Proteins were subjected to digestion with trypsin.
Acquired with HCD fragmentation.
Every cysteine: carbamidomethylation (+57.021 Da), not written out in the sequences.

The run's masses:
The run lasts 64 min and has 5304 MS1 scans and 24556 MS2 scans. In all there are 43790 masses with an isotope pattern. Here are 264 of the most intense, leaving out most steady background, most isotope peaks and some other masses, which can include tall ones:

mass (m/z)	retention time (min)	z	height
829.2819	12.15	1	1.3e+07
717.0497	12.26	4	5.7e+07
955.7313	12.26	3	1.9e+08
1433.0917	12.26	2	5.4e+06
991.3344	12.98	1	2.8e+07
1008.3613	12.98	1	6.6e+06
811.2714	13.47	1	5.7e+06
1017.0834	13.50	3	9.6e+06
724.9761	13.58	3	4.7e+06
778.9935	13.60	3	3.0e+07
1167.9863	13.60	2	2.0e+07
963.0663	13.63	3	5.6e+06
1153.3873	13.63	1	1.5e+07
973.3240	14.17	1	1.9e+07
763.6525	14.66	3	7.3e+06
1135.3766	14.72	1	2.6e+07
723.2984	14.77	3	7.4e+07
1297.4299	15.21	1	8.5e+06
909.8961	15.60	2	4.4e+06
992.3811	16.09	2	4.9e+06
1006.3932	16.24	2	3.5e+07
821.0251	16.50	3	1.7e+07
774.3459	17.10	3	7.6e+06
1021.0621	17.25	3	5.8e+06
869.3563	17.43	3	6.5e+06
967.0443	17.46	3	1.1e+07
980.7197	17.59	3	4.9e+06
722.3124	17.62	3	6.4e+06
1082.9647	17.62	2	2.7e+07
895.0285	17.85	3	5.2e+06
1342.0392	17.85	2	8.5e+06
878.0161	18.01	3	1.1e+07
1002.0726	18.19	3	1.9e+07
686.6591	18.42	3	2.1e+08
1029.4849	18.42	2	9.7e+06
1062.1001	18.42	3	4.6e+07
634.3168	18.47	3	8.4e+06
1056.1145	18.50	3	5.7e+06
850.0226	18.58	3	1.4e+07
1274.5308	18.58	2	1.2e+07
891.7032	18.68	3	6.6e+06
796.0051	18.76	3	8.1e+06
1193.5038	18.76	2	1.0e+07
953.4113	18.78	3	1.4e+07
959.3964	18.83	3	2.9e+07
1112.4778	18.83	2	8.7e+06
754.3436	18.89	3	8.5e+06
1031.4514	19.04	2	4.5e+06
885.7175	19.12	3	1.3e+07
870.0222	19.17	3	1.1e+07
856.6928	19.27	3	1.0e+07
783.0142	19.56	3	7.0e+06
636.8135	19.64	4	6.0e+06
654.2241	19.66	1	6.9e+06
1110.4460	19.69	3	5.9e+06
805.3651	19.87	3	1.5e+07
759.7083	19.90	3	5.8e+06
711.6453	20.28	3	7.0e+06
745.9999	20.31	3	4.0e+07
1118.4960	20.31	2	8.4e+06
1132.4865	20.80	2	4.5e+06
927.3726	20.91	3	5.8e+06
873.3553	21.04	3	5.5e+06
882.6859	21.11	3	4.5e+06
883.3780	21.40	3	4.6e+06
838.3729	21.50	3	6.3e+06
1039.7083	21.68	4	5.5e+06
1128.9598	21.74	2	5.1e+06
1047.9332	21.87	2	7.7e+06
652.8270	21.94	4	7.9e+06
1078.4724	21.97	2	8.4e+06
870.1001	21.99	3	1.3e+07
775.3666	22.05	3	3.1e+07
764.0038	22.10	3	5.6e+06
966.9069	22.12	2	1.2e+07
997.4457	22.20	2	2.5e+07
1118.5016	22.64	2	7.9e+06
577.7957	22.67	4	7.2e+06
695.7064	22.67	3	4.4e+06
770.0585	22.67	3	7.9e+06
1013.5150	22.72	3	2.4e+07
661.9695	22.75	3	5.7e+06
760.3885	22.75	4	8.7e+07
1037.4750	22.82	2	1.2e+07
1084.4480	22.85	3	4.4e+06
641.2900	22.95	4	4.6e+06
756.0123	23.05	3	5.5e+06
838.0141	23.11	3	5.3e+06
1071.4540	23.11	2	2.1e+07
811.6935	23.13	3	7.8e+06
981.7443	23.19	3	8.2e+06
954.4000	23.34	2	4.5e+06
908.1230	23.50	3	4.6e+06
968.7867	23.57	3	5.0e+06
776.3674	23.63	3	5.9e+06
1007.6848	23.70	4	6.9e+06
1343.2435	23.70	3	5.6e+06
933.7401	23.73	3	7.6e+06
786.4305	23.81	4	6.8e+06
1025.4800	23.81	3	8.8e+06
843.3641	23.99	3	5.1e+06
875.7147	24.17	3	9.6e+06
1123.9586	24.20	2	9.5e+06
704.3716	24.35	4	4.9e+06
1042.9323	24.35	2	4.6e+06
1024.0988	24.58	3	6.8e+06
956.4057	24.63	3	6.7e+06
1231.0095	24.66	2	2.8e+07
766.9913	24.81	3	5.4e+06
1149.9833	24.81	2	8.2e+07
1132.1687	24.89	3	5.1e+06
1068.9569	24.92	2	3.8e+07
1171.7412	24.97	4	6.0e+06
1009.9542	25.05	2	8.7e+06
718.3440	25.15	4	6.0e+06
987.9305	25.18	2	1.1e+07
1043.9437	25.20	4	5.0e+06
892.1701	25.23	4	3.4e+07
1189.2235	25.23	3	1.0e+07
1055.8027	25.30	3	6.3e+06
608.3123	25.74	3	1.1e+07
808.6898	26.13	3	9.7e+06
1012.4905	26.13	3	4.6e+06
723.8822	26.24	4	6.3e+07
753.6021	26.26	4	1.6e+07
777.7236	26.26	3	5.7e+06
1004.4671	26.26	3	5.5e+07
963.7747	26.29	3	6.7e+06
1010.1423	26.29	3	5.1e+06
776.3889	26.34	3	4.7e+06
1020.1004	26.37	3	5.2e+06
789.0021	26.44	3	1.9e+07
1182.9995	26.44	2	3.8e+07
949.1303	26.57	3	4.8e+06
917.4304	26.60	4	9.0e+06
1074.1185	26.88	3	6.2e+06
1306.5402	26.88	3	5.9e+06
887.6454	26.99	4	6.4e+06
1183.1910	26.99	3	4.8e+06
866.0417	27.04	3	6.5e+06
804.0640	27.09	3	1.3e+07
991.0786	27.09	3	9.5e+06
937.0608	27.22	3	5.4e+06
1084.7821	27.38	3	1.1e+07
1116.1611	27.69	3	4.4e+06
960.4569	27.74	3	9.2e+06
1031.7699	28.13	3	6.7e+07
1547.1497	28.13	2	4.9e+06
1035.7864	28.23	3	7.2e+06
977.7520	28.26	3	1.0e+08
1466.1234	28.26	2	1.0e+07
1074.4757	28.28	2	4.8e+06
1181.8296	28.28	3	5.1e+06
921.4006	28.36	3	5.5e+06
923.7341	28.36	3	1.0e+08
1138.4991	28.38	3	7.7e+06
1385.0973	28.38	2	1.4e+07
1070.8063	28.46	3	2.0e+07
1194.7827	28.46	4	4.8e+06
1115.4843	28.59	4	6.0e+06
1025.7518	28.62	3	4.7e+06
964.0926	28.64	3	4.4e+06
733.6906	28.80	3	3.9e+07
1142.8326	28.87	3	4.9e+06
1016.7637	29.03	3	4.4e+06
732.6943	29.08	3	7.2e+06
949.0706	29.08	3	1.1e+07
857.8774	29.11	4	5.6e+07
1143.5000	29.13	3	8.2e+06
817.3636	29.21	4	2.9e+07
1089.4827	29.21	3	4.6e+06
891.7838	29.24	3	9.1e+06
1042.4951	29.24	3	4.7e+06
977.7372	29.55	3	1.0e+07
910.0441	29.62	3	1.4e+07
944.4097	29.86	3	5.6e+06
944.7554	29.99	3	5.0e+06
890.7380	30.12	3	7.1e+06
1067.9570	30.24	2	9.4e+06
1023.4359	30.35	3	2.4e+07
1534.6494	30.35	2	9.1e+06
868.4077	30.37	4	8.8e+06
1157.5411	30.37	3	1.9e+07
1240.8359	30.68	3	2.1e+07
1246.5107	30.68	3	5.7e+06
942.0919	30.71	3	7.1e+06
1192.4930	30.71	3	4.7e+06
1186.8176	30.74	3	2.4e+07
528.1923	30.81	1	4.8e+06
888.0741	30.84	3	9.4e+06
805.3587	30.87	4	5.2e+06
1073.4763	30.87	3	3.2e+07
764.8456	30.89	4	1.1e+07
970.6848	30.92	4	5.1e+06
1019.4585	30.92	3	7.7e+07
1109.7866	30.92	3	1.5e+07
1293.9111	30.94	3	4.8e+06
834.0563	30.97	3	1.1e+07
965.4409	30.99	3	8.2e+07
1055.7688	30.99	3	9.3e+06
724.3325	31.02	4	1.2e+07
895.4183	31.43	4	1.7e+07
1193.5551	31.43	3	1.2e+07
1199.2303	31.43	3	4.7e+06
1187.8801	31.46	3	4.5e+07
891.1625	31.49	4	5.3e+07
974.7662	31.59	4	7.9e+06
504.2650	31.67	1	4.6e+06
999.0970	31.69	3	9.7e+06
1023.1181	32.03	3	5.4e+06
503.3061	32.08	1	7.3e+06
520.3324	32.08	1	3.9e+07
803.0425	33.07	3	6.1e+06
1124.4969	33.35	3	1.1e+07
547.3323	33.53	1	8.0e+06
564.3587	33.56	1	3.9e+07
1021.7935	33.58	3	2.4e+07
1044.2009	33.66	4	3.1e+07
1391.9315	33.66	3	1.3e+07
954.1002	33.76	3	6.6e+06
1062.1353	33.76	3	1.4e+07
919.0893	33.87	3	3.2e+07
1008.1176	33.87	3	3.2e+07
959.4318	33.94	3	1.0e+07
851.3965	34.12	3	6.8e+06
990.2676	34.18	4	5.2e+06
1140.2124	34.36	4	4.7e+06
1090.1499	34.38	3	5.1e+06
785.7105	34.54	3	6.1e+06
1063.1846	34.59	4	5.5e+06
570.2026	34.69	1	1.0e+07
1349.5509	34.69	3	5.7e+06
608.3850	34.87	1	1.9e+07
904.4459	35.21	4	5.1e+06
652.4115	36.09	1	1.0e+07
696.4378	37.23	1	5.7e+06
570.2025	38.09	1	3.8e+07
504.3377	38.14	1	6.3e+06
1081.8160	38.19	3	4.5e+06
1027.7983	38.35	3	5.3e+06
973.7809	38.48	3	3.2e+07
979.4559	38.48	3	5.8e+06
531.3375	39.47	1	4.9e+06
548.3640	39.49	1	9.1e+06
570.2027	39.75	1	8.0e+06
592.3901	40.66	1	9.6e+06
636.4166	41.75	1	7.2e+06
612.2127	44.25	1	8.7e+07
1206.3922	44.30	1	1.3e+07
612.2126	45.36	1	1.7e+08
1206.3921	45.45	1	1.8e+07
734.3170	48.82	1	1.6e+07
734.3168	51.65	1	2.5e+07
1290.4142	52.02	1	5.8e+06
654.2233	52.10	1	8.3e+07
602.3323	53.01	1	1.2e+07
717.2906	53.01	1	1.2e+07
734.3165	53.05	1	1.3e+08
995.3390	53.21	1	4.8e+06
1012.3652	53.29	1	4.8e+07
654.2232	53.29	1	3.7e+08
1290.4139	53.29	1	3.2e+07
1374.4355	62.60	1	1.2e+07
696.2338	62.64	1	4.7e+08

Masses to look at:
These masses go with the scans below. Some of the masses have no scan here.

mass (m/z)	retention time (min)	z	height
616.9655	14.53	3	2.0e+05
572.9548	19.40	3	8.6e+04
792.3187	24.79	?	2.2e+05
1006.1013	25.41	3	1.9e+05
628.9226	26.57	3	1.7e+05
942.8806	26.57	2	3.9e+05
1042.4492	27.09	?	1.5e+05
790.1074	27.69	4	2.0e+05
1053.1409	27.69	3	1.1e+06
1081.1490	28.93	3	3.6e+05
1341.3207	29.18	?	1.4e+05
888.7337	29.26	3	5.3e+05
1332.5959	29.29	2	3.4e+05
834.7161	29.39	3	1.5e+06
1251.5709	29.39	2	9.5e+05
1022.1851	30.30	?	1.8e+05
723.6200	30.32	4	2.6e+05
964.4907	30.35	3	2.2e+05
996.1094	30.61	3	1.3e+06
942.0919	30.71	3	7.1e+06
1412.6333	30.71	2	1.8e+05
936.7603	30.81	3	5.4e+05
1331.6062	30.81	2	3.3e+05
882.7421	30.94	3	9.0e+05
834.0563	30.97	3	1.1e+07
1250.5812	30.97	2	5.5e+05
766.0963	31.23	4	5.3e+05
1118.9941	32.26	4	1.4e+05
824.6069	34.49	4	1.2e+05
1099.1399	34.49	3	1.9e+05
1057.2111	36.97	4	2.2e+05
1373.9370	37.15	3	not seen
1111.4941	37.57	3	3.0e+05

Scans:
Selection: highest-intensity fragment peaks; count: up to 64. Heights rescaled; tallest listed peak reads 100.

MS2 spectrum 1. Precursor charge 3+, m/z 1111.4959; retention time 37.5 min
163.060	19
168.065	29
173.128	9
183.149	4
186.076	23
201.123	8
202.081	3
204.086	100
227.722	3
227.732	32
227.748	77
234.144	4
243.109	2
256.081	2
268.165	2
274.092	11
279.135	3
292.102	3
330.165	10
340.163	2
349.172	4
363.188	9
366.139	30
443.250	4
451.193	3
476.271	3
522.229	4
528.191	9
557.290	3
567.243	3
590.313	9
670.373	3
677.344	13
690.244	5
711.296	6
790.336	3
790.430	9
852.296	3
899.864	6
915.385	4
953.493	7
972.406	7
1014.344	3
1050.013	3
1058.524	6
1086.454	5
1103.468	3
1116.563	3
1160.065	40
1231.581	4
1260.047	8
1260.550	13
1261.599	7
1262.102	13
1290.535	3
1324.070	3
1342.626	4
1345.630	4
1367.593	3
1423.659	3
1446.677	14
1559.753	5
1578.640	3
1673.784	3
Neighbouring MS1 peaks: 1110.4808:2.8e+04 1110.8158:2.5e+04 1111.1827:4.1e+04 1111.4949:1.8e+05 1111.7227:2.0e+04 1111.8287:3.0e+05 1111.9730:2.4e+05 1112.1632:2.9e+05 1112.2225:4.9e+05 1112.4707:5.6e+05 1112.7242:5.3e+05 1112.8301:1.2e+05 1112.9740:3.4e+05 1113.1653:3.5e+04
Putative peptide: TVEINLTNDYYLSGGLSEK carrying about 1216 Da of N-glycan of unsettled composition - probable
Interpreted peaks: HexNAc-2H2O oxonium (168.065) | a2 (173.128) | HexNAc-H2O oxonium (186.076) | b2 (201.123) | internal SGG (202.081) | HexNAc oxonium (204.086) | b3 (330.165) | y3 (363.188) | HexHexNAc oxonium (366.139) | b4 (443.250) | y4 (476.271) | Hex2HexNAc oxonium (528.191) | b5 (557.290) | y6 (590.313) | b6 (670.373) | y7 (677.344) | y8 (790.430) | y9 (953.493) | Y0++ (1058.524) | y10 (1116.563) | Y1++ (1160.065) | y11 (1231.581) | Y2++ (1261.599) | Y2++ iso1 (1262.102) | Y3++ (1342.626) | y12 (1345.630) | Y4++ (1423.659) | y13 (1446.677) | y14 (1559.753) | y15 (1673.784)

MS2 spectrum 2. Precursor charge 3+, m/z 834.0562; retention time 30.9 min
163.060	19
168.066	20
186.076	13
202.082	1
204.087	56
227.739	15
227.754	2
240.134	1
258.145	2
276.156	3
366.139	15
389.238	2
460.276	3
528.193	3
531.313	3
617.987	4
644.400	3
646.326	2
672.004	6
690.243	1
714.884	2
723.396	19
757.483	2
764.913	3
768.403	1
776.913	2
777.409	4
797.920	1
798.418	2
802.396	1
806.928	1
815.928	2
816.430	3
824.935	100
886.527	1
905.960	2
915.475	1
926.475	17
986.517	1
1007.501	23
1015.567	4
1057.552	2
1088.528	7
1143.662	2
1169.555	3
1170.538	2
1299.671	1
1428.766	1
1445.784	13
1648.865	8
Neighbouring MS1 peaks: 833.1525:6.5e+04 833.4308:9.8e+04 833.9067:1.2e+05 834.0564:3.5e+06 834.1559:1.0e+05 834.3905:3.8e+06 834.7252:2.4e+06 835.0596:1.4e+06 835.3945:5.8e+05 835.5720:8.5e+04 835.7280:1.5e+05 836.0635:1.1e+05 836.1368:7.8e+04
Putative peptide: N[+1054.3700]STKEEILAALEK - probable
Interpreted peaks: HexNAc-2H2O oxonium (168.066) | HexNAc-H2O oxonium (186.076) | b2 (202.082) | HexNAc oxonium (204.087) | y2-H2O (258.145) | y2 (276.156) | HexHexNAc oxonium (366.139) | y3 (389.238) | y4 (460.276) | Hex2HexNAc oxonium (528.193) | y5 (531.313) | Y2+++ (617.987) | y6 (644.400) | Y3+++ (672.004) | Y0++ (723.396) | y7 (757.483) | b7 (802.396) | Y1++ (824.935) | y8 (886.527) | b8 (915.475) | Y2++ (926.475) | b9 (986.517) | Y3++ (1007.501) | y9 (1015.567) | b10 (1057.552) | Y4++ (1088.528) | y10 (1143.662) | Y5++ (1169.555) | b12 (1299.671) | Y0 (1445.784) | Y1 (1648.865)

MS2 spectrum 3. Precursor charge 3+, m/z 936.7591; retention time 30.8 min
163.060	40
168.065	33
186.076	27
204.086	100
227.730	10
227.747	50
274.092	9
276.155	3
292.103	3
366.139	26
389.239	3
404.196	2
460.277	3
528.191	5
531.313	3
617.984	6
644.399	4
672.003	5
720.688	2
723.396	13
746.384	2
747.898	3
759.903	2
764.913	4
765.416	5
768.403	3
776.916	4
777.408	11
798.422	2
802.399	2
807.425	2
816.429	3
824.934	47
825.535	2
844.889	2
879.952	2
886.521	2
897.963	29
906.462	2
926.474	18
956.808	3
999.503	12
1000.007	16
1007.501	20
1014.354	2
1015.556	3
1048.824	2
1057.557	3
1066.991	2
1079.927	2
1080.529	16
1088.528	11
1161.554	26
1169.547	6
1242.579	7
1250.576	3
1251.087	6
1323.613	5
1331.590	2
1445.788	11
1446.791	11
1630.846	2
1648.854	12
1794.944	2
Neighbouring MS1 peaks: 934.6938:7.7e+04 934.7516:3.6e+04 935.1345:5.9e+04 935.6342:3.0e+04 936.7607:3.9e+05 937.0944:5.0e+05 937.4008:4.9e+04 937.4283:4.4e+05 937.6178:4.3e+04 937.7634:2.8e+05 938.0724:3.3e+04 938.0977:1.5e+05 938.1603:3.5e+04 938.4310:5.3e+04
Putative peptide: NSTKEEILAALEK carrying about 1362 Da of N-glycan of unsettled composition - probable
Interpreted peaks: HexNAc-2H2O oxonium (168.065) | HexNAc-H2O oxonium (186.076) | HexNAc oxonium (204.086) | y2 (276.155) | HexHexNAc oxonium (366.139) | y3 (389.239) | y4 (460.277) | Hex2HexNAc oxonium (528.191) | y5 (531.313) | Y2+++ (617.984) | y6 (644.399) | Y3+++ (672.003) | Y0++ (723.396) | b7 (802.399) | Y1++ (824.934) | y8 (886.521) | Y1+Fuc++ (897.963) | Y2++ (926.474) | Y2+Fuc++ (999.503) | Y2+Fuc++ iso1 (1000.007) | Y3++ (1007.501) | y9 (1015.556) | b10 (1057.557) | Y4++ (1088.528) | Y5++ (1169.547) | Y0 (1445.788) | Y0 iso1 (1446.791) | Y1 (1648.854) | Y1+Fuc (1794.944)

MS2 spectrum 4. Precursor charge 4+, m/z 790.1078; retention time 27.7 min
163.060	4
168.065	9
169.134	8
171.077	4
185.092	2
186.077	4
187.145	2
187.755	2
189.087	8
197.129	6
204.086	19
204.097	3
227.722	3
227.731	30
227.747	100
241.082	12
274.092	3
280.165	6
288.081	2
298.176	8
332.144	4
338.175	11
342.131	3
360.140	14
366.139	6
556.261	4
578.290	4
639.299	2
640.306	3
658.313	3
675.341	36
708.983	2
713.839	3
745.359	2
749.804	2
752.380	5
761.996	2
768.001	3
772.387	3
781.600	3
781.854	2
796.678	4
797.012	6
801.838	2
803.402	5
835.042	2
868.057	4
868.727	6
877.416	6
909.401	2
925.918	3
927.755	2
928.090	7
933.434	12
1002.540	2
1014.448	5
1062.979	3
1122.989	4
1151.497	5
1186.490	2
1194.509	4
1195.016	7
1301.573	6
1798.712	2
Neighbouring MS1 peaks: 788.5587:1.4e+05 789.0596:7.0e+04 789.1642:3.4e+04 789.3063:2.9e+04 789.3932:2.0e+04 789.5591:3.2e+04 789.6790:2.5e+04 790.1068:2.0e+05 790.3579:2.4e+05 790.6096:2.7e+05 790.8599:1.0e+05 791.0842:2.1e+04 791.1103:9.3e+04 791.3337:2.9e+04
Putative peptide: [+42.0106]-TDTPVTLSGSECNGDRPPENGQQPSSQTR - probable
Interpreted peaks: b2-H2O (241.082) | internal TPV-H2O (280.165) | internal TPV (298.176) | a3 (332.144) | y6++ (338.175) | b3-H2O (342.131) | b3 (360.140) | b5 (556.261) | y5 (578.290) | b6-H2O (639.299) | y6-NH3 (658.313) | y6 (675.341) | b7-H2O (752.380) | y22+++ (796.678) | y22+++ iso1 (797.012) | y7 (803.402) | y24+++ (868.057) | y16++ (877.416) | y17-NH3++ (925.918) | y26+++ (933.434) | y18++ (1014.448) | y22++ (1194.509) | y22++ iso1 (1195.016) | y24++ (1301.573)

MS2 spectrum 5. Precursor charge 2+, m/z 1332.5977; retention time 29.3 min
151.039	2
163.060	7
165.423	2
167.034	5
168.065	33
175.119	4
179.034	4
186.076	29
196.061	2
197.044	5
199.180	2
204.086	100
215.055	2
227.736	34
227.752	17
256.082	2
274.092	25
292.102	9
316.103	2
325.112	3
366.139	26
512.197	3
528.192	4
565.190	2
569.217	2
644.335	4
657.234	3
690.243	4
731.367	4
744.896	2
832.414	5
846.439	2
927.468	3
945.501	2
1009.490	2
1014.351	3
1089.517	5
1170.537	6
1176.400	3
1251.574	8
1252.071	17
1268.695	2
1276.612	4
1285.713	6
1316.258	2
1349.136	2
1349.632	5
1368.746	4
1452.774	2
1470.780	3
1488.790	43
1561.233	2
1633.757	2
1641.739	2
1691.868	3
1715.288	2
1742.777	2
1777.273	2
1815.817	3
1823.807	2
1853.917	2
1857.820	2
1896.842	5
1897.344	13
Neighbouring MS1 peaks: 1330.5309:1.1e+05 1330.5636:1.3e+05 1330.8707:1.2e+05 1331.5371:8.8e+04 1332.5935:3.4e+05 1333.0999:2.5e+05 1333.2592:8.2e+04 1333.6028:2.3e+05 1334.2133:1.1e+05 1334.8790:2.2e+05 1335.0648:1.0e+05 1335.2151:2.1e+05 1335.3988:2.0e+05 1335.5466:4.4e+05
Putative peptide: LLNLTSPEATAR plus an N-glycan near 1378 Da; its composition is open - probable
Interpreted peaks: HexNAc-2H2O oxonium (168.065) | y1 (175.119) | HexNAc-H2O oxonium (186.076) | a2 (199.180) | HexNAc oxonium (204.086) | HexHexNAc oxonium (366.139) | Hex2HexNAc oxonium (528.192) | y6 (644.335) | y7 (731.367) | Y1++ (744.896) | y8 (832.414) | Y2++ (846.439) | Y3++ (927.468) | y9 (945.501) | Y5++ (1089.517) | Y0 (1285.713) | Y1 (1488.790) | Y2 (1691.868) | Y3 (1853.917)

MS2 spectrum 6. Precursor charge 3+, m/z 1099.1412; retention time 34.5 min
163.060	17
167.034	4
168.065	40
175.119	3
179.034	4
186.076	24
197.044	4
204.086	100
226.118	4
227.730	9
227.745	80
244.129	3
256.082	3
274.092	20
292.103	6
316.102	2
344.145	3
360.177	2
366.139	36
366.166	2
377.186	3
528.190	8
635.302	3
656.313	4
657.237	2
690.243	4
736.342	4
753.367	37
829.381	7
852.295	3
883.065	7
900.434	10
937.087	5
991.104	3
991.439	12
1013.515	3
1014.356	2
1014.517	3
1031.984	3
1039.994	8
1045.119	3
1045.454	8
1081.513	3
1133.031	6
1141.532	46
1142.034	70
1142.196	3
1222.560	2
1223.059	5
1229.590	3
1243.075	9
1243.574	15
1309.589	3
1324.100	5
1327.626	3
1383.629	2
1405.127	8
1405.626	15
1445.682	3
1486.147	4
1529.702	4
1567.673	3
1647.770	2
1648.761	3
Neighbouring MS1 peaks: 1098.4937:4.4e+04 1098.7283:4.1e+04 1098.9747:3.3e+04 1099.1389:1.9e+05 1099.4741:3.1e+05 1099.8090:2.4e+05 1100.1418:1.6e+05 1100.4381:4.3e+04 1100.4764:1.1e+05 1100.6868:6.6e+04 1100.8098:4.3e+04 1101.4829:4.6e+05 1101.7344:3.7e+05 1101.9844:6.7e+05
Putative peptide: LDDKYTNESLFPGYNFR plus an N-glycan near 1216 Da; its composition is open - probable
Interpreted peaks: HexNAc-2H2O oxonium (168.065) | y1 (175.119) | HexNAc-H2O oxonium (186.076) | HexNAc oxonium (204.086) | internal DK (244.129) | b3 (344.145) | HexHexNAc oxonium (366.139) | y6++ (377.186) | Hex2HexNAc oxonium (528.190) | b5 (635.302) | y5 (656.313) | b6 (736.342) | y6 (753.367) | Y3+++ (883.065) | y7 (900.434) | Y4+++ (937.087) | Y5+++ (991.104) | y8 (1013.515) | y8 iso1 (1014.517) | Y0++ (1039.994) | Y1++ (1141.532) | Y1++ iso1 (1142.034) | y10 (1229.590) | Y2++ (1243.075) | Y2++ iso1 (1243.574) | b11-NH3 (1309.589) | Y3++ (1324.100) | Y4++ (1405.127) | Y4++ iso1 (1405.626) | Y5++ (1486.147)

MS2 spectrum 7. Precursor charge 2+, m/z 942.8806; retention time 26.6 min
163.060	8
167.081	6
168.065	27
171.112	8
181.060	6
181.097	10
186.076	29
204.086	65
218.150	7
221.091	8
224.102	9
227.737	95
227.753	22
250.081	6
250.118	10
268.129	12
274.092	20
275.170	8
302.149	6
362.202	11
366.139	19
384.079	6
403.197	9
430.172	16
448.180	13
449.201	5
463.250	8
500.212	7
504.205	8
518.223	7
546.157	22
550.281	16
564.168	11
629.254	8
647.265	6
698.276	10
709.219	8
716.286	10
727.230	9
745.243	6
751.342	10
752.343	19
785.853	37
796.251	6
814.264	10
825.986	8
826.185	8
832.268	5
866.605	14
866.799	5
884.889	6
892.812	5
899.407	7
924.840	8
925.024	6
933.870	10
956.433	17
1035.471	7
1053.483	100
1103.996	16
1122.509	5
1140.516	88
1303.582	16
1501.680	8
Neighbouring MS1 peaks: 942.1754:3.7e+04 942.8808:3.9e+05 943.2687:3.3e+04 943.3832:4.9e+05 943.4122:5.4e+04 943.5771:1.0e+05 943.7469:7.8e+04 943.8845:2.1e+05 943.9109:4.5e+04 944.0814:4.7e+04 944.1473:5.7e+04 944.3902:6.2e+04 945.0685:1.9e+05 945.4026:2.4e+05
Putative peptide: ESS[+79.9663]PTYSPGFSDSTSGAK - probable; ES[+79.9663]SPTYSPGFSDSTSGAK - outside chance
The site of the modification is ambiguous.
Interpreted peaks for the first candidate: y2 (218.150) | y3 (275.170) | internal PGF (302.149) | y4 (362.202) | b3 (384.079) | internal PTYS (449.201) | y5 (463.250) | internal PGFSD (504.205) | y6 (550.281) | b5-H2O (564.168) | b6-H3PO4 (647.265) | b6-H2O (727.230) | b6 (745.243) | y15++ (751.342) | y8 (752.343) | y16-H3PO4++ (785.853) | b7-H2O (814.264) | b7 (832.268) | y9 (899.407) | precursor-H2O++ (933.870) | y10 (956.433) | y11-H2O (1035.471) | y11 (1053.483) | y12-H2O (1122.509) | y12 (1140.516) | y13 (1303.582) | y15 (1501.680)

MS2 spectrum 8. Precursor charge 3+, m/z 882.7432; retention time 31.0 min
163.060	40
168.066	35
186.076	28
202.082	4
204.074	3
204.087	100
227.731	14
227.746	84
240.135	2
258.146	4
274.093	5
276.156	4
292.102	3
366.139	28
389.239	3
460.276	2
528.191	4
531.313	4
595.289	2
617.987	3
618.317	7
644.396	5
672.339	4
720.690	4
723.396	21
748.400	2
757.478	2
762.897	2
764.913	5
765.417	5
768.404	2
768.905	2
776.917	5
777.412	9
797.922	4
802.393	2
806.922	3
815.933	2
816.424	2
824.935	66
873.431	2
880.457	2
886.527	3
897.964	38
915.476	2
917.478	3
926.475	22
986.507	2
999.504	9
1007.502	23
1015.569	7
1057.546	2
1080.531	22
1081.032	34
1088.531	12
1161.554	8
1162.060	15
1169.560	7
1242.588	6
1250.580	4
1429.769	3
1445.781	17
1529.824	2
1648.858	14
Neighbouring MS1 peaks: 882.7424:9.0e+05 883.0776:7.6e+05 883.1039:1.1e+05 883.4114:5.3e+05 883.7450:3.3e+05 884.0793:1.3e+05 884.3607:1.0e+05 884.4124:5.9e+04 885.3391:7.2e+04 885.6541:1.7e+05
Putative peptide: NSTKEEILAALEK carrying about 1200 Da of N-glycan of unsettled composition - probable
Interpreted peaks: HexNAc-2H2O oxonium (168.066) | HexNAc-H2O oxonium (186.076) | b2 (202.082) | HexNAc oxonium (204.087) | y2-H2O (258.146) | y2 (276.156) | HexHexNAc oxonium (366.139) | y3 (389.239) | y4 (460.276) | Hex2HexNAc oxonium (528.191) | y5 (531.313) | Y2+++ (617.987) | y6 (644.396) | Y0++ (723.396) | y7 (757.478) | b7 (802.393) | Y1++ (824.935) | y8 (886.527) | Y1+Fuc++ (897.964) | b8 (915.476) | Y2++ (926.475) | b9 (986.507) | Y2+Fuc++ (999.504) | Y3++ (1007.502) | y9 (1015.569) | b10 (1057.546) | Y4++ (1088.531) | Y5++ (1169.560) | Y0 (1445.781) | Y1 (1648.858)

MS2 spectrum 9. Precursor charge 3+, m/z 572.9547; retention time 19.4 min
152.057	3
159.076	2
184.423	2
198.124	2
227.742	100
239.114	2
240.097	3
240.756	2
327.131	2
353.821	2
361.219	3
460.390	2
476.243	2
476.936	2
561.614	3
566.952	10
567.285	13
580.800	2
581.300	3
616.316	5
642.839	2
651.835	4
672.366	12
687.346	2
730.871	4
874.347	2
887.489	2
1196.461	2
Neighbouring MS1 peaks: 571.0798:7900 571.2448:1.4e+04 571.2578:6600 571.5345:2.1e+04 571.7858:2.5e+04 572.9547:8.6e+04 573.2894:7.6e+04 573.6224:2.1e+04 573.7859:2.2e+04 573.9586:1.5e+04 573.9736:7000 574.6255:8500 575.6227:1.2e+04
Putative peptide: QQSAAASADSKPVDVSR - secure
Interpreted peaks: b2-H2O (239.114) | b2-NH3 (240.097) | b3-NH3 (327.131) | y3 (361.219) | y4 (476.243) | precursor-H2O+++ (566.952) | precursor-NH3+++ (567.285) | y11++ (580.800) | y11++ iso1 (581.300) | y12++ (616.316) | y13-H2O++ (642.839) | y13++ (651.835) | y6 (672.366) | y14++ (687.346) | y15++ (730.871) | y8 (887.489)

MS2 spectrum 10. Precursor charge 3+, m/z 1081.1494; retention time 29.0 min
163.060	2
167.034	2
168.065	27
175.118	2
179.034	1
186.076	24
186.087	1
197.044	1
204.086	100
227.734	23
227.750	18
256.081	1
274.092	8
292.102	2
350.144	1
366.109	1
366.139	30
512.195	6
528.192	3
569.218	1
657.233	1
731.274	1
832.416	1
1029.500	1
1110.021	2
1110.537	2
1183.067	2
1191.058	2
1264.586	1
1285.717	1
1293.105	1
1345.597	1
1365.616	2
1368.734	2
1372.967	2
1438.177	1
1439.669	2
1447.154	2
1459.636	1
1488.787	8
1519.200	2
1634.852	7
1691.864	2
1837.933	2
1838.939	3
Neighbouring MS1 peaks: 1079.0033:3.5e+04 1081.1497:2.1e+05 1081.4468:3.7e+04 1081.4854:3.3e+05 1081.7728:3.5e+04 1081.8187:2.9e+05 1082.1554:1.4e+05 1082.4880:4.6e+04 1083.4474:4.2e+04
Putative peptide: no reliable match

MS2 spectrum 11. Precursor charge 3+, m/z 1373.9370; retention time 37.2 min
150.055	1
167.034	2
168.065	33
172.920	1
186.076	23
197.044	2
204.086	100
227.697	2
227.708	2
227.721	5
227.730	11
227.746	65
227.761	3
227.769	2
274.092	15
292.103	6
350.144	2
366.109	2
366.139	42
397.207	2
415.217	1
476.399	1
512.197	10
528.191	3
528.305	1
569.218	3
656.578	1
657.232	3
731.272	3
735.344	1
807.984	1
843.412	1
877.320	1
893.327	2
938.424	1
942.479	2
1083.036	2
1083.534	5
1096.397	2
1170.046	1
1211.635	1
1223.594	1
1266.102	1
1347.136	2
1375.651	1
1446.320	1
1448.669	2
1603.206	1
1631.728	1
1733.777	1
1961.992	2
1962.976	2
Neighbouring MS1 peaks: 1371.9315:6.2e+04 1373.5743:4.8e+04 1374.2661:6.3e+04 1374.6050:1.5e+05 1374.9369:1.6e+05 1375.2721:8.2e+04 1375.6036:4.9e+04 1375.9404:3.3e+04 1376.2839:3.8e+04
Putative peptide: DVTVIEGEVATISCQVNK with an N-glycan of about 2158 Da, composition not settled - probable
Interpreted peaks: HexNAc-2H2O oxonium (168.065) | HexNAc-H2O oxonium (186.076) | HexNAc oxonium (204.086) | NeuAc-H2O oxonium (274.092) | NeuAc oxonium (292.103) | HexHexNAc oxonium (366.139) | b4-H2O (397.207) | b4 (415.217) | Hex2HexNAc oxonium (528.191) | b5 (528.305) | HexHexNAcNeuAc oxonium (657.232) | y6 (735.344) | b8 (843.412) | b9 (942.479) | Y1++ (1083.036) | Y1++ iso1 (1083.534) | Y0 (1961.992)

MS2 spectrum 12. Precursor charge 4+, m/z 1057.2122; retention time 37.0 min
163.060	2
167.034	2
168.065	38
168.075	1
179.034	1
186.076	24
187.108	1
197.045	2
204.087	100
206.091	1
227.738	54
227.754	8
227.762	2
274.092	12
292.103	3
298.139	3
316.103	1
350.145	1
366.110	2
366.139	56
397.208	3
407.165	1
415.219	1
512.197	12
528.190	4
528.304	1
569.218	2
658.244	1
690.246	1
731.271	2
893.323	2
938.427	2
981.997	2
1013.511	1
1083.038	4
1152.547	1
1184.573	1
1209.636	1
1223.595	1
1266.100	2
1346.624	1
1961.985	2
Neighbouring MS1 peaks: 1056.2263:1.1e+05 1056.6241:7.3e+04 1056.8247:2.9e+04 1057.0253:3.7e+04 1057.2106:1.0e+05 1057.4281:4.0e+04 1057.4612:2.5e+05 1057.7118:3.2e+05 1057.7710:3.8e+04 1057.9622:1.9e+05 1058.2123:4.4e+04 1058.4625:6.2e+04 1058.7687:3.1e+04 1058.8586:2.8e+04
Putative peptide: no confident match

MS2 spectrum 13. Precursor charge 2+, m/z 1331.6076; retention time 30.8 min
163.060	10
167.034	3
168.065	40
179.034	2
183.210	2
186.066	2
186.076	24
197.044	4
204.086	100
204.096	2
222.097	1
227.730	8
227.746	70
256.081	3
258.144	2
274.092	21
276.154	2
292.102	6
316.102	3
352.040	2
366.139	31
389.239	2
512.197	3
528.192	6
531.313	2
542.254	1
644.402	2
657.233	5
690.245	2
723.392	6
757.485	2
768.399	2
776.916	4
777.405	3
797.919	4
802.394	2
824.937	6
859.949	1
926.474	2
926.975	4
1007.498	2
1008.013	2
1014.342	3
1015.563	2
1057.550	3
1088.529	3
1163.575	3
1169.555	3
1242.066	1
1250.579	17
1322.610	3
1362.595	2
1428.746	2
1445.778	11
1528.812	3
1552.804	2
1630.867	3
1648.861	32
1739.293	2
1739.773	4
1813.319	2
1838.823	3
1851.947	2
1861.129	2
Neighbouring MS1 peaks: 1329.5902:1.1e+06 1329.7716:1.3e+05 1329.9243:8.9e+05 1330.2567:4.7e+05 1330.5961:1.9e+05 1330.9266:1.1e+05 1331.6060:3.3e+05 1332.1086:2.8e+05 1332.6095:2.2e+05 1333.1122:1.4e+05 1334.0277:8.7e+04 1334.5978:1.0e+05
Putative peptide: NSTKEEILAALEK carrying about 1216 Da of N-glycan of unsettled composition - probable
Interpreted peaks: HexNAc-2H2O oxonium (168.065) | HexNAc-H2O oxonium (186.076) | HexNAc oxonium (204.086) | y2-H2O (258.144) | y2 (276.154) | HexHexNAc oxonium (366.139) | y3 (389.239) | Hex2HexNAc oxonium (528.192) | y5 (531.313) | b5-H2O (542.254) | y6 (644.402) | Y0++ (723.392) | y7 (757.485) | b7 (802.394) | Y1++ (824.937) | Y2++ (926.474) | Y2++ iso1 (926.975) | Y3++ (1007.498) | y9 (1015.563) | b10 (1057.550) | Y4++ (1088.529) | Y5++ (1169.555) | Y0 (1445.778) | Y1 (1648.861) | Y2 (1851.947)

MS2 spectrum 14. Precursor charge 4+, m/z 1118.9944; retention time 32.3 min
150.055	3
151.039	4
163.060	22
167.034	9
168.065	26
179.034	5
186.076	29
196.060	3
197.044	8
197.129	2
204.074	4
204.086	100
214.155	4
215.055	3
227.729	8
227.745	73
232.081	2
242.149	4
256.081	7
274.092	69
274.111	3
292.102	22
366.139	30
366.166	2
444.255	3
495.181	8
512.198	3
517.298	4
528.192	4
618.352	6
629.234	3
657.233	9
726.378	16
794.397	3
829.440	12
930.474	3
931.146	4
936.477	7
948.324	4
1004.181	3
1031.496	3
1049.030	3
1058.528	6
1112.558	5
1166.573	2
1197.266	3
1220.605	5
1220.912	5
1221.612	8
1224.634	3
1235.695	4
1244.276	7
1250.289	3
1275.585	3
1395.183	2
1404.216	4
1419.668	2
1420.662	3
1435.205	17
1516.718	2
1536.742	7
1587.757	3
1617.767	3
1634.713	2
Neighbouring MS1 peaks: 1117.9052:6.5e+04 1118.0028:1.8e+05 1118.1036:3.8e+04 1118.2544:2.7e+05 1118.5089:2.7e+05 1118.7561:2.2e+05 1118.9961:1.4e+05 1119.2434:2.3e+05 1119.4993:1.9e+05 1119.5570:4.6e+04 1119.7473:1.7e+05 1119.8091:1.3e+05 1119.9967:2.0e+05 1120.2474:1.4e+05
Putative peptide: unknown

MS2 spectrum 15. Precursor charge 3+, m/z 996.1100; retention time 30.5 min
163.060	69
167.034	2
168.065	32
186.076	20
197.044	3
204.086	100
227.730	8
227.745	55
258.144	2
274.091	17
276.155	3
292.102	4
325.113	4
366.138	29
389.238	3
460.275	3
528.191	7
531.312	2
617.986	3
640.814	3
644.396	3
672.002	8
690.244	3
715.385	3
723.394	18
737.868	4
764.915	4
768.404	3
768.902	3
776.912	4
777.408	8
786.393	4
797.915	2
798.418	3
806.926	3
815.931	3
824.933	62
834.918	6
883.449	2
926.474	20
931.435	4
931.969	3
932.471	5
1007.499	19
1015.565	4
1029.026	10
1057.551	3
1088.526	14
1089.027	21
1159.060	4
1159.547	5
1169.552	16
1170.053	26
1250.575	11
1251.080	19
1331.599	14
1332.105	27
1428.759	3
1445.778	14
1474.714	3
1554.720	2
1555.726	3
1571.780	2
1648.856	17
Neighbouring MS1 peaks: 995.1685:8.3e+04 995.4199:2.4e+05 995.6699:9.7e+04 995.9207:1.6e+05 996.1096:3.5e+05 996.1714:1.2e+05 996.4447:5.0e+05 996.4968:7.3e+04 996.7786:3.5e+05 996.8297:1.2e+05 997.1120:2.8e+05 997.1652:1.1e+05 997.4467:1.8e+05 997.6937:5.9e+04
Putative peptide: NSTKEEILAALEK with an N-glycan of about 1541 Da, composition not settled - probable
Interpreted peaks: HexNAc-2H2O oxonium (168.065) | HexNAc-H2O oxonium (186.076) | HexNAc oxonium (204.086) | y2-H2O (258.144) | y2 (276.155) | HexHexNAc oxonium (366.138) | y3 (389.238) | y4 (460.275) | Hex2HexNAc oxonium (528.191) | y5 (531.312) | Y2+++ (617.986) | y6 (644.396) | Y3+++ (672.002) | Y0++ (723.394) | Y1++ (824.933) | Y2++ (926.474) | Y3++ (1007.499) | y9 (1015.565) | b10 (1057.551) | Y4++ (1088.526) | Y4++ iso1 (1089.027) | Y5++ (1169.552) | Y5++ iso1 (1170.053) | Y0 (1445.778) | Y1 (1648.856)

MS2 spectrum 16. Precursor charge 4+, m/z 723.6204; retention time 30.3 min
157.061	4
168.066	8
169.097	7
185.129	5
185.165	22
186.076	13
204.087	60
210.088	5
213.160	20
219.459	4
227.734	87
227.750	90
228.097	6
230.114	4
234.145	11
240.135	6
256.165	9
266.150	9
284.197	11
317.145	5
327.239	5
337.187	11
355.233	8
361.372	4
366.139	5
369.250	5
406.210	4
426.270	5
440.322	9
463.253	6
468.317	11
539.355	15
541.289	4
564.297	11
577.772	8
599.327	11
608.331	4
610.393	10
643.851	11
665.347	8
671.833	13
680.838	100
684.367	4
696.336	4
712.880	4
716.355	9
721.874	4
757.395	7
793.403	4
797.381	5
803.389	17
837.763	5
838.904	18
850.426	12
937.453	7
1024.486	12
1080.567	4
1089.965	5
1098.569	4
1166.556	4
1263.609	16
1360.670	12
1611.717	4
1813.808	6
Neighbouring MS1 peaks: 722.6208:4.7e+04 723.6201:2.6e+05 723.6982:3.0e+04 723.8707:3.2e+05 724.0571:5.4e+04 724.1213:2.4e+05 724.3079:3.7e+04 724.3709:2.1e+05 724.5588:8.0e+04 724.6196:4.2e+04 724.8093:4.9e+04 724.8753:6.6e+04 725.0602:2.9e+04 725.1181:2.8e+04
Putative peptide: VLAALAASTGSSSVASSAPPAASSGQTTTQSK - secure
Interpreted peaks: internal AP (169.097) | internal LA (185.129) | a2 (185.165) | b2 (213.160) | internal QT (230.114) | y2 (234.145) | internal PAA (240.135) | internal LAA (256.165) | internal APP (266.150) | b3 (284.197) | internal TQS (317.145) | a4 (327.239) | internal APPA (337.187) | b4 (355.233) | internal LAAL (369.250) | a5 (440.322) | y4 (463.253) | b5 (468.317) | b6 (539.355) | y5 (564.297) | b7 (610.393) | y6 (665.347) | y14-H2O++ (671.833) | y14++ (680.838) | y15++ (716.355) | y7 (793.403) | y17++ (803.389) | y18++ (838.904) | y8 (850.426) | y9 (937.453) | y10 (1024.486) | b13-H2O (1098.569) | y12 (1166.556) | y13 (1263.609) | y14 (1360.670)

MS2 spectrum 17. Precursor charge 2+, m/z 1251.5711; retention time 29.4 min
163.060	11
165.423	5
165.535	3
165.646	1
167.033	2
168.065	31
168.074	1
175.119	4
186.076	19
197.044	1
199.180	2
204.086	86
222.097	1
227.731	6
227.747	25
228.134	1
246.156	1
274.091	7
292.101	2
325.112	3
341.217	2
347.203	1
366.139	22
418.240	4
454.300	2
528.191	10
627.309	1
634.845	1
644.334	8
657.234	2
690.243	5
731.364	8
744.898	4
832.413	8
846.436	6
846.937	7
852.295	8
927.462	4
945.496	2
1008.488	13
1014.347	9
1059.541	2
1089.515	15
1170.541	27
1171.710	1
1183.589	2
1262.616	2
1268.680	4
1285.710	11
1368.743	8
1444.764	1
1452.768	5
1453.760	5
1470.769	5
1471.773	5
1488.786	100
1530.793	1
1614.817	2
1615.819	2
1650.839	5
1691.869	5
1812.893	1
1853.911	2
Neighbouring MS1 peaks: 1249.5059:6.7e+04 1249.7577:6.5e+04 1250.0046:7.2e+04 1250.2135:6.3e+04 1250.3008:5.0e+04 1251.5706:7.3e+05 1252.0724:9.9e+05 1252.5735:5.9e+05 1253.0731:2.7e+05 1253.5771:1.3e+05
Putative peptide: LLNLTSPEATAR, glycosylated (about 1216 Da of glycan, composition uncertain) - probable
Interpreted peaks: HexNAc-2H2O oxonium (168.065) | y1 (175.119) | HexNAc-H2O oxonium (186.076) | a2 (199.180) | HexNAc oxonium (204.086) | internal LN (228.134) | y2 (246.156) | b3 (341.217) | y3 (347.203) | HexHexNAc oxonium (366.139) | y4 (418.240) | b4 (454.300) | Hex2HexNAc oxonium (528.191) | y6-NH3 (627.309) | y6 (644.334) | y7 (731.364) | Y1++ (744.898) | y8 (832.413) | Y2++ (846.436) | Y2++ iso1 (846.937) | Y3++ (927.462) | y9 (945.496) | Y4++ (1008.488) | y10 (1059.541) | Y5++ (1089.515) | Y0 (1285.710) | Y1 (1488.786) | Y2 (1691.869) | Y3 (1853.911)

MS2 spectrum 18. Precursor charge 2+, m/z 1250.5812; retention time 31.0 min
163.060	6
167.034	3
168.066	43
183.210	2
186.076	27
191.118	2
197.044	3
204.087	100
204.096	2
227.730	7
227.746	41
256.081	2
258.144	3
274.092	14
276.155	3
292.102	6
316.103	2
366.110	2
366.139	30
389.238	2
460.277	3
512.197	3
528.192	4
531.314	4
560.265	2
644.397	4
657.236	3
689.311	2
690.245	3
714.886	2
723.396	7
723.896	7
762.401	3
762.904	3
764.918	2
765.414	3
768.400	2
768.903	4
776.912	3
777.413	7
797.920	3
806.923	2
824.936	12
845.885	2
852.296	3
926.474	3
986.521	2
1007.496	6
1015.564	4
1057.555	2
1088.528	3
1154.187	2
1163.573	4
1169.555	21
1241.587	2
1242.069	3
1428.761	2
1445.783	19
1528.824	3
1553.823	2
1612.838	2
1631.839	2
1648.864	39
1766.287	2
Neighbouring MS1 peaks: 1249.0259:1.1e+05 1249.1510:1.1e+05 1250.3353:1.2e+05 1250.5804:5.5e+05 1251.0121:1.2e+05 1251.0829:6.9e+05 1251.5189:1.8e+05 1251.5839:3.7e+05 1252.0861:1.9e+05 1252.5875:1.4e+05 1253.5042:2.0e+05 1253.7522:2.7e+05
Putative peptide: NSTKEEILAALEK, glycosylated (about 1054 Da of glycan, composition uncertain) - probable
Interpreted peaks: HexNAc-2H2O oxonium (168.066) | HexNAc-H2O oxonium (186.076) | HexNAc oxonium (204.087) | y2-H2O (258.144) | y2 (276.155) | HexHexNAc oxonium (366.139) | y3 (389.238) | y4 (460.277) | Hex2HexNAc oxonium (528.192) | y5 (531.314) | b5 (560.265) | y6 (644.397) | b6 (689.311) | Y0++ (723.396) | Y0++ iso1 (723.896) | Y1++ (824.936) | Y2++ (926.474) | b9 (986.521) | Y3++ (1007.496) | y9 (1015.564) | b10 (1057.555) | Y4++ (1088.528) | Y5++ (1169.555) | Y0 (1445.783) | Y1 (1648.864)

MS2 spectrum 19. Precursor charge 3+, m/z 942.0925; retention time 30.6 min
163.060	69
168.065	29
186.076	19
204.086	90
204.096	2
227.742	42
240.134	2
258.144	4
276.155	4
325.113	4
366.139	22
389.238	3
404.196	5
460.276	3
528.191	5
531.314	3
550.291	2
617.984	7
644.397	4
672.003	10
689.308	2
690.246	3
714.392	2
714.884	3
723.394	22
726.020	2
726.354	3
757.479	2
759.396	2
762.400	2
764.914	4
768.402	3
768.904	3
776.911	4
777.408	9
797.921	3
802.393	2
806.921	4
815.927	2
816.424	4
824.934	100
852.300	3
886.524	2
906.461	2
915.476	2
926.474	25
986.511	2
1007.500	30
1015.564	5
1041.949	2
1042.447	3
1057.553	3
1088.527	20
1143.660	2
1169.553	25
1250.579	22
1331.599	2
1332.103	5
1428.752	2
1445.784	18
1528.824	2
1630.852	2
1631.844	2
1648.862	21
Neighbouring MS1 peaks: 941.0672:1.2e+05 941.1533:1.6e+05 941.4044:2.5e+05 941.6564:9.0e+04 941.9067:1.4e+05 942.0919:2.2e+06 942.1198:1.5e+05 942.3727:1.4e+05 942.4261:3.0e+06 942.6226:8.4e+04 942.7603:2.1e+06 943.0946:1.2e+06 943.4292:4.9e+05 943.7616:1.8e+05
Putative peptide: N[+1378.4757]STKEEILAALEK - probable
Interpreted peaks: HexNAc-2H2O oxonium (168.065) | HexNAc-H2O oxonium (186.076) | HexNAc oxonium (204.086) | y2-H2O (258.144) | y2 (276.155) | HexHexNAc oxonium (366.139) | y3 (389.238) | y4 (460.276) | Hex2HexNAc oxonium (528.191) | y5 (531.314) | Y1+++ (550.291) | Y2+++ (617.984) | y6 (644.397) | Y3+++ (672.003) | b6 (689.308) | Y0++ (723.394) | Y4+++ (726.020) | Y4+++ iso1 (726.354) | y7 (757.479) | b7 (802.393) | Y1++ (824.934) | y8 (886.524) | b8 (915.476) | Y2++ (926.474) | b9 (986.511) | Y3++ (1007.500) | y9 (1015.564) | b10 (1057.553) | Y4++ (1088.527) | y10 (1143.660) | Y5++ (1169.553) | Y0 (1445.784) | Y1 (1648.862)

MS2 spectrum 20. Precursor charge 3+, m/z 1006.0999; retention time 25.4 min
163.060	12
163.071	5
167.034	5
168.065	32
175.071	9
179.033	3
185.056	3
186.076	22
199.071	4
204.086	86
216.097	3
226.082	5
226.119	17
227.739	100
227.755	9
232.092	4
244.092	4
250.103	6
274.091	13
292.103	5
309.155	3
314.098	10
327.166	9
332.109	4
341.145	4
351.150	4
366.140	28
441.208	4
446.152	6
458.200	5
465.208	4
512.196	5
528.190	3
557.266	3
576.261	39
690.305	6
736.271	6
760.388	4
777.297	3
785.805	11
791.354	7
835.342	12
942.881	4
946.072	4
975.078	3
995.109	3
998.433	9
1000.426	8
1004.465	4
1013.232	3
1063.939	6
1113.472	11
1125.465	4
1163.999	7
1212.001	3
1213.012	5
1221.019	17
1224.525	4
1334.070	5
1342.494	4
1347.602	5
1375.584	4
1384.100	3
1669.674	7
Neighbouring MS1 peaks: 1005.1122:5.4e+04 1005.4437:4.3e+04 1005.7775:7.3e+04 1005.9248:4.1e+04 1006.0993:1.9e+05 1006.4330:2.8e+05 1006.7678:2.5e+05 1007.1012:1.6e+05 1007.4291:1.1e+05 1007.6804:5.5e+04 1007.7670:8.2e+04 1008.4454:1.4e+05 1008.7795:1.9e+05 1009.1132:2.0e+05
Putative peptide: DSENPENTSCHAEVVSQQNVTNPQTSSG - secure
Interpreted peaks: y2 (163.071) | a2 (175.071) | b2-H2O (185.056) | y3-H2O (232.092) | y3 (250.103) | internal PQT-H2O (309.155) | b3-H2O (314.098) | internal PQT (327.166) | b3 (332.109) | internal ENP (341.145) | y4 (351.150) | internal TNPQ (441.208) | b4 (446.152) | internal SQQN (458.200) | y6 (576.261) | y7 (690.305) | b13++ (736.271) | b14-NH3++ (777.297) | b14++ (785.805) | y8 (791.354) | b15++ (835.342) | b17++ (942.881) | precursor-NH3+++ (1000.426) | y10 (1004.465) | b19++ (1063.939) | b20++ (1113.472) | b21++ (1163.999) | b22-H2O++ (1212.001) | b22++ (1221.019) | b12 (1342.494) | y13 (1347.602) | b25-NH3++ (1375.584) | b25++ (1384.100) | b15 (1669.674)

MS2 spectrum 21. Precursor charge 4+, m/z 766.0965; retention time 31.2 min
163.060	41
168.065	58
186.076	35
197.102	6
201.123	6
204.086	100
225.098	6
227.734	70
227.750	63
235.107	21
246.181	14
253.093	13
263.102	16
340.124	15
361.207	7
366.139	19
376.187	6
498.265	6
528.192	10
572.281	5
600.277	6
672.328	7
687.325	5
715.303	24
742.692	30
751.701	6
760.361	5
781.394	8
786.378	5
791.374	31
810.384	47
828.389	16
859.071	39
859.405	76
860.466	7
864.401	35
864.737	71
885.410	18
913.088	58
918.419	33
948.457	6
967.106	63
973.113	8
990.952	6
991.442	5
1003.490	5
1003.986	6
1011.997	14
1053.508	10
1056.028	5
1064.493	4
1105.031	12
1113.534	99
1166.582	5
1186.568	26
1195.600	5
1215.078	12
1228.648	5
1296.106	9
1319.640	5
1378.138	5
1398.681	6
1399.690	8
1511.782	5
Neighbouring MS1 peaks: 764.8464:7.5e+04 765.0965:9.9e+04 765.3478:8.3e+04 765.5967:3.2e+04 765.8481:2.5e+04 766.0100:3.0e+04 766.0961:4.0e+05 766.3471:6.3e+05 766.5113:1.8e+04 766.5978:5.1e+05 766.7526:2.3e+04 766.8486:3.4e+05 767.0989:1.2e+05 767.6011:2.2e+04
Putative peptide: DFISHDLGPALAN[+1038.3751]SSHDVK - probable
Interpreted peaks: HexNAc-2H2O oxonium (168.065) | HexNAc-H2O oxonium (186.076) | internal SH-CO (197.102) | internal IS (201.123) | HexNAc oxonium (204.086) | internal SH (225.098) | a2 (235.107) | y2 (246.181) | internal HD (253.093) | b2 (263.102) | internal SHD (340.124) | y3 (361.207) | HexHexNAc oxonium (366.139) | b3 (376.187) | y4 (498.265) | Hex2HexNAc oxonium (528.192) | a5 (572.281) | b5 (600.277) | y6 (672.328) | b6 (715.303) | Y1+++ (742.692) | y7 (786.378) | Y1+Fuc+++ (791.374) | b7-H2O (810.384) | b7 (828.389) | Y2+Fuc+++ (859.071) | Y2+Fuc+++ iso1 (859.405) | Y3+++ (864.401) | Y3+++ iso1 (864.737) | b8 (885.410) | Y4+++ (918.419) | Y0++ (1011.997) | b10 (1053.508) | Y1++ (1113.534) | b11 (1166.582) | Y1+Fuc++ (1186.568) | y12 (1195.600) | Y2++ (1215.078) | Y3++ (1296.106)

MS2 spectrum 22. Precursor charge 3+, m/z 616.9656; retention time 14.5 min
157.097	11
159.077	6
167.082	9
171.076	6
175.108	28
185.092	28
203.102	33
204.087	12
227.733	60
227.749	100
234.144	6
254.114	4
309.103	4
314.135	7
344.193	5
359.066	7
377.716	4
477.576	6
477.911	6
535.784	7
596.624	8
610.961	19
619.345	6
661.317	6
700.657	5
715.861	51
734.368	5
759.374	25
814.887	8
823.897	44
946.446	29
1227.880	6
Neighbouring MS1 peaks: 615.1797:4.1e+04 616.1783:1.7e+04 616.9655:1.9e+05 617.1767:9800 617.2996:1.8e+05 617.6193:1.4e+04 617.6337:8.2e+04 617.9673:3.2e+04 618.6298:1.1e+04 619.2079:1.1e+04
Putative peptide: TTESPSATKPDDKEQSK - probable
Interpreted peaks: internal SA (159.077) | a2 (175.108) | b2-H2O (185.092) | b2 (203.102) | y2 (234.144) | b3-H2O (314.135) | y3-H2O (344.193) | precursor-H2O+++ (610.961) | y5 (619.345) | y13++ (715.861) | y6 (734.368) | y14++ (759.374) | y15-H2O++ (814.887) | y15++ (823.897) | y8 (946.446)

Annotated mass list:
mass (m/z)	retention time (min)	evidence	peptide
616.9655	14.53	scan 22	TTESPSATKPDDKEQSK
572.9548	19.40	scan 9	QQSAAASADSKPVDVSR
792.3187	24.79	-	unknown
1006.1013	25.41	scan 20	DSENPENTSCHAEVVSQQNVTNPQTSSG
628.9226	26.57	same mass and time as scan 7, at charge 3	ESS[+79.9663]PTYSPGFSDSTSGAK (site uncertain)
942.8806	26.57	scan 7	ESS[+79.9663]PTYSPGFSDSTSGAK (site uncertain)
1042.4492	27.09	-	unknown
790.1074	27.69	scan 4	[+42.0106]-TDTPVTLSGSECNGDRPPENGQQPSSQTR
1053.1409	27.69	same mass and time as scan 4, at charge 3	[+42.0106]-TDTPVTLSGSECNGDRPPENGQQPSSQTR
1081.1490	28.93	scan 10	unknown
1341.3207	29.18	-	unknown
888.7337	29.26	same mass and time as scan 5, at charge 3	LLNLTSPEATAR, glycosylated (about 1378 Da of glycan, composition uncertain)
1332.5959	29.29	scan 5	LLNLTSPEATAR with an N-glycan of about 1378 Da, composition not settled
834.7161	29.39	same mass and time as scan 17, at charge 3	LLNLTSPEATAR with an N-glycan of about 1216 Da, composition not settled
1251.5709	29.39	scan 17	LLNLTSPEATAR plus an N-glycan near 1216 Da; its composition is open
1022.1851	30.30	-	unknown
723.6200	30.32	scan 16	VLAALAASTGSSSVASSAPPAASSGQTTTQSK
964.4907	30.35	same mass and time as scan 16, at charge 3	VLAALAASTGSSSVASSAPPAASSGQTTTQSK
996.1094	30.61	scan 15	NSTKEEILAALEK with an N-glycan of about 1541 Da, composition not settled
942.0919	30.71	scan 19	N[+1378.4757]STKEEILAALEK
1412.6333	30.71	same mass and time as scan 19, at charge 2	N[+1378.4757]STKEEILAALEK
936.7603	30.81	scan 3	NSTKEEILAALEK plus an N-glycan near 1362 Da; its composition is open
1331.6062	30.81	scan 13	NSTKEEILAALEK, glycosylated (about 1216 Da of glycan, composition uncertain)
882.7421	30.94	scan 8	NSTKEEILAALEK, glycosylated (about 1200 Da of glycan, composition uncertain)
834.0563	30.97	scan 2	N[+1054.3700]STKEEILAALEK
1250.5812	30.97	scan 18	NSTKEEILAALEK plus an N-glycan near 1054 Da; its composition is open
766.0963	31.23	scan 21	DFISHDLGPALAN[+1038.3751]SSHDVK
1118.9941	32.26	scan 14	unknown
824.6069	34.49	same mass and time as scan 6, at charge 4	LDDKYTNESLFPGYNFR with an N-glycan of about 1216 Da, composition not settled
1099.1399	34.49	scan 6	LDDKYTNESLFPGYNFR carrying about 1216 Da of N-glycan of unsettled composition
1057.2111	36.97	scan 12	unknown
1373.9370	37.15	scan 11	DVTVIEGEVATISCQVNK carrying about 2158 Da of N-glycan of unsettled composition
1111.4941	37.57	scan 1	TVEINLTNDYYLSGGLSEK, glycosylated (about 1216 Da of glycan, composition uncertain)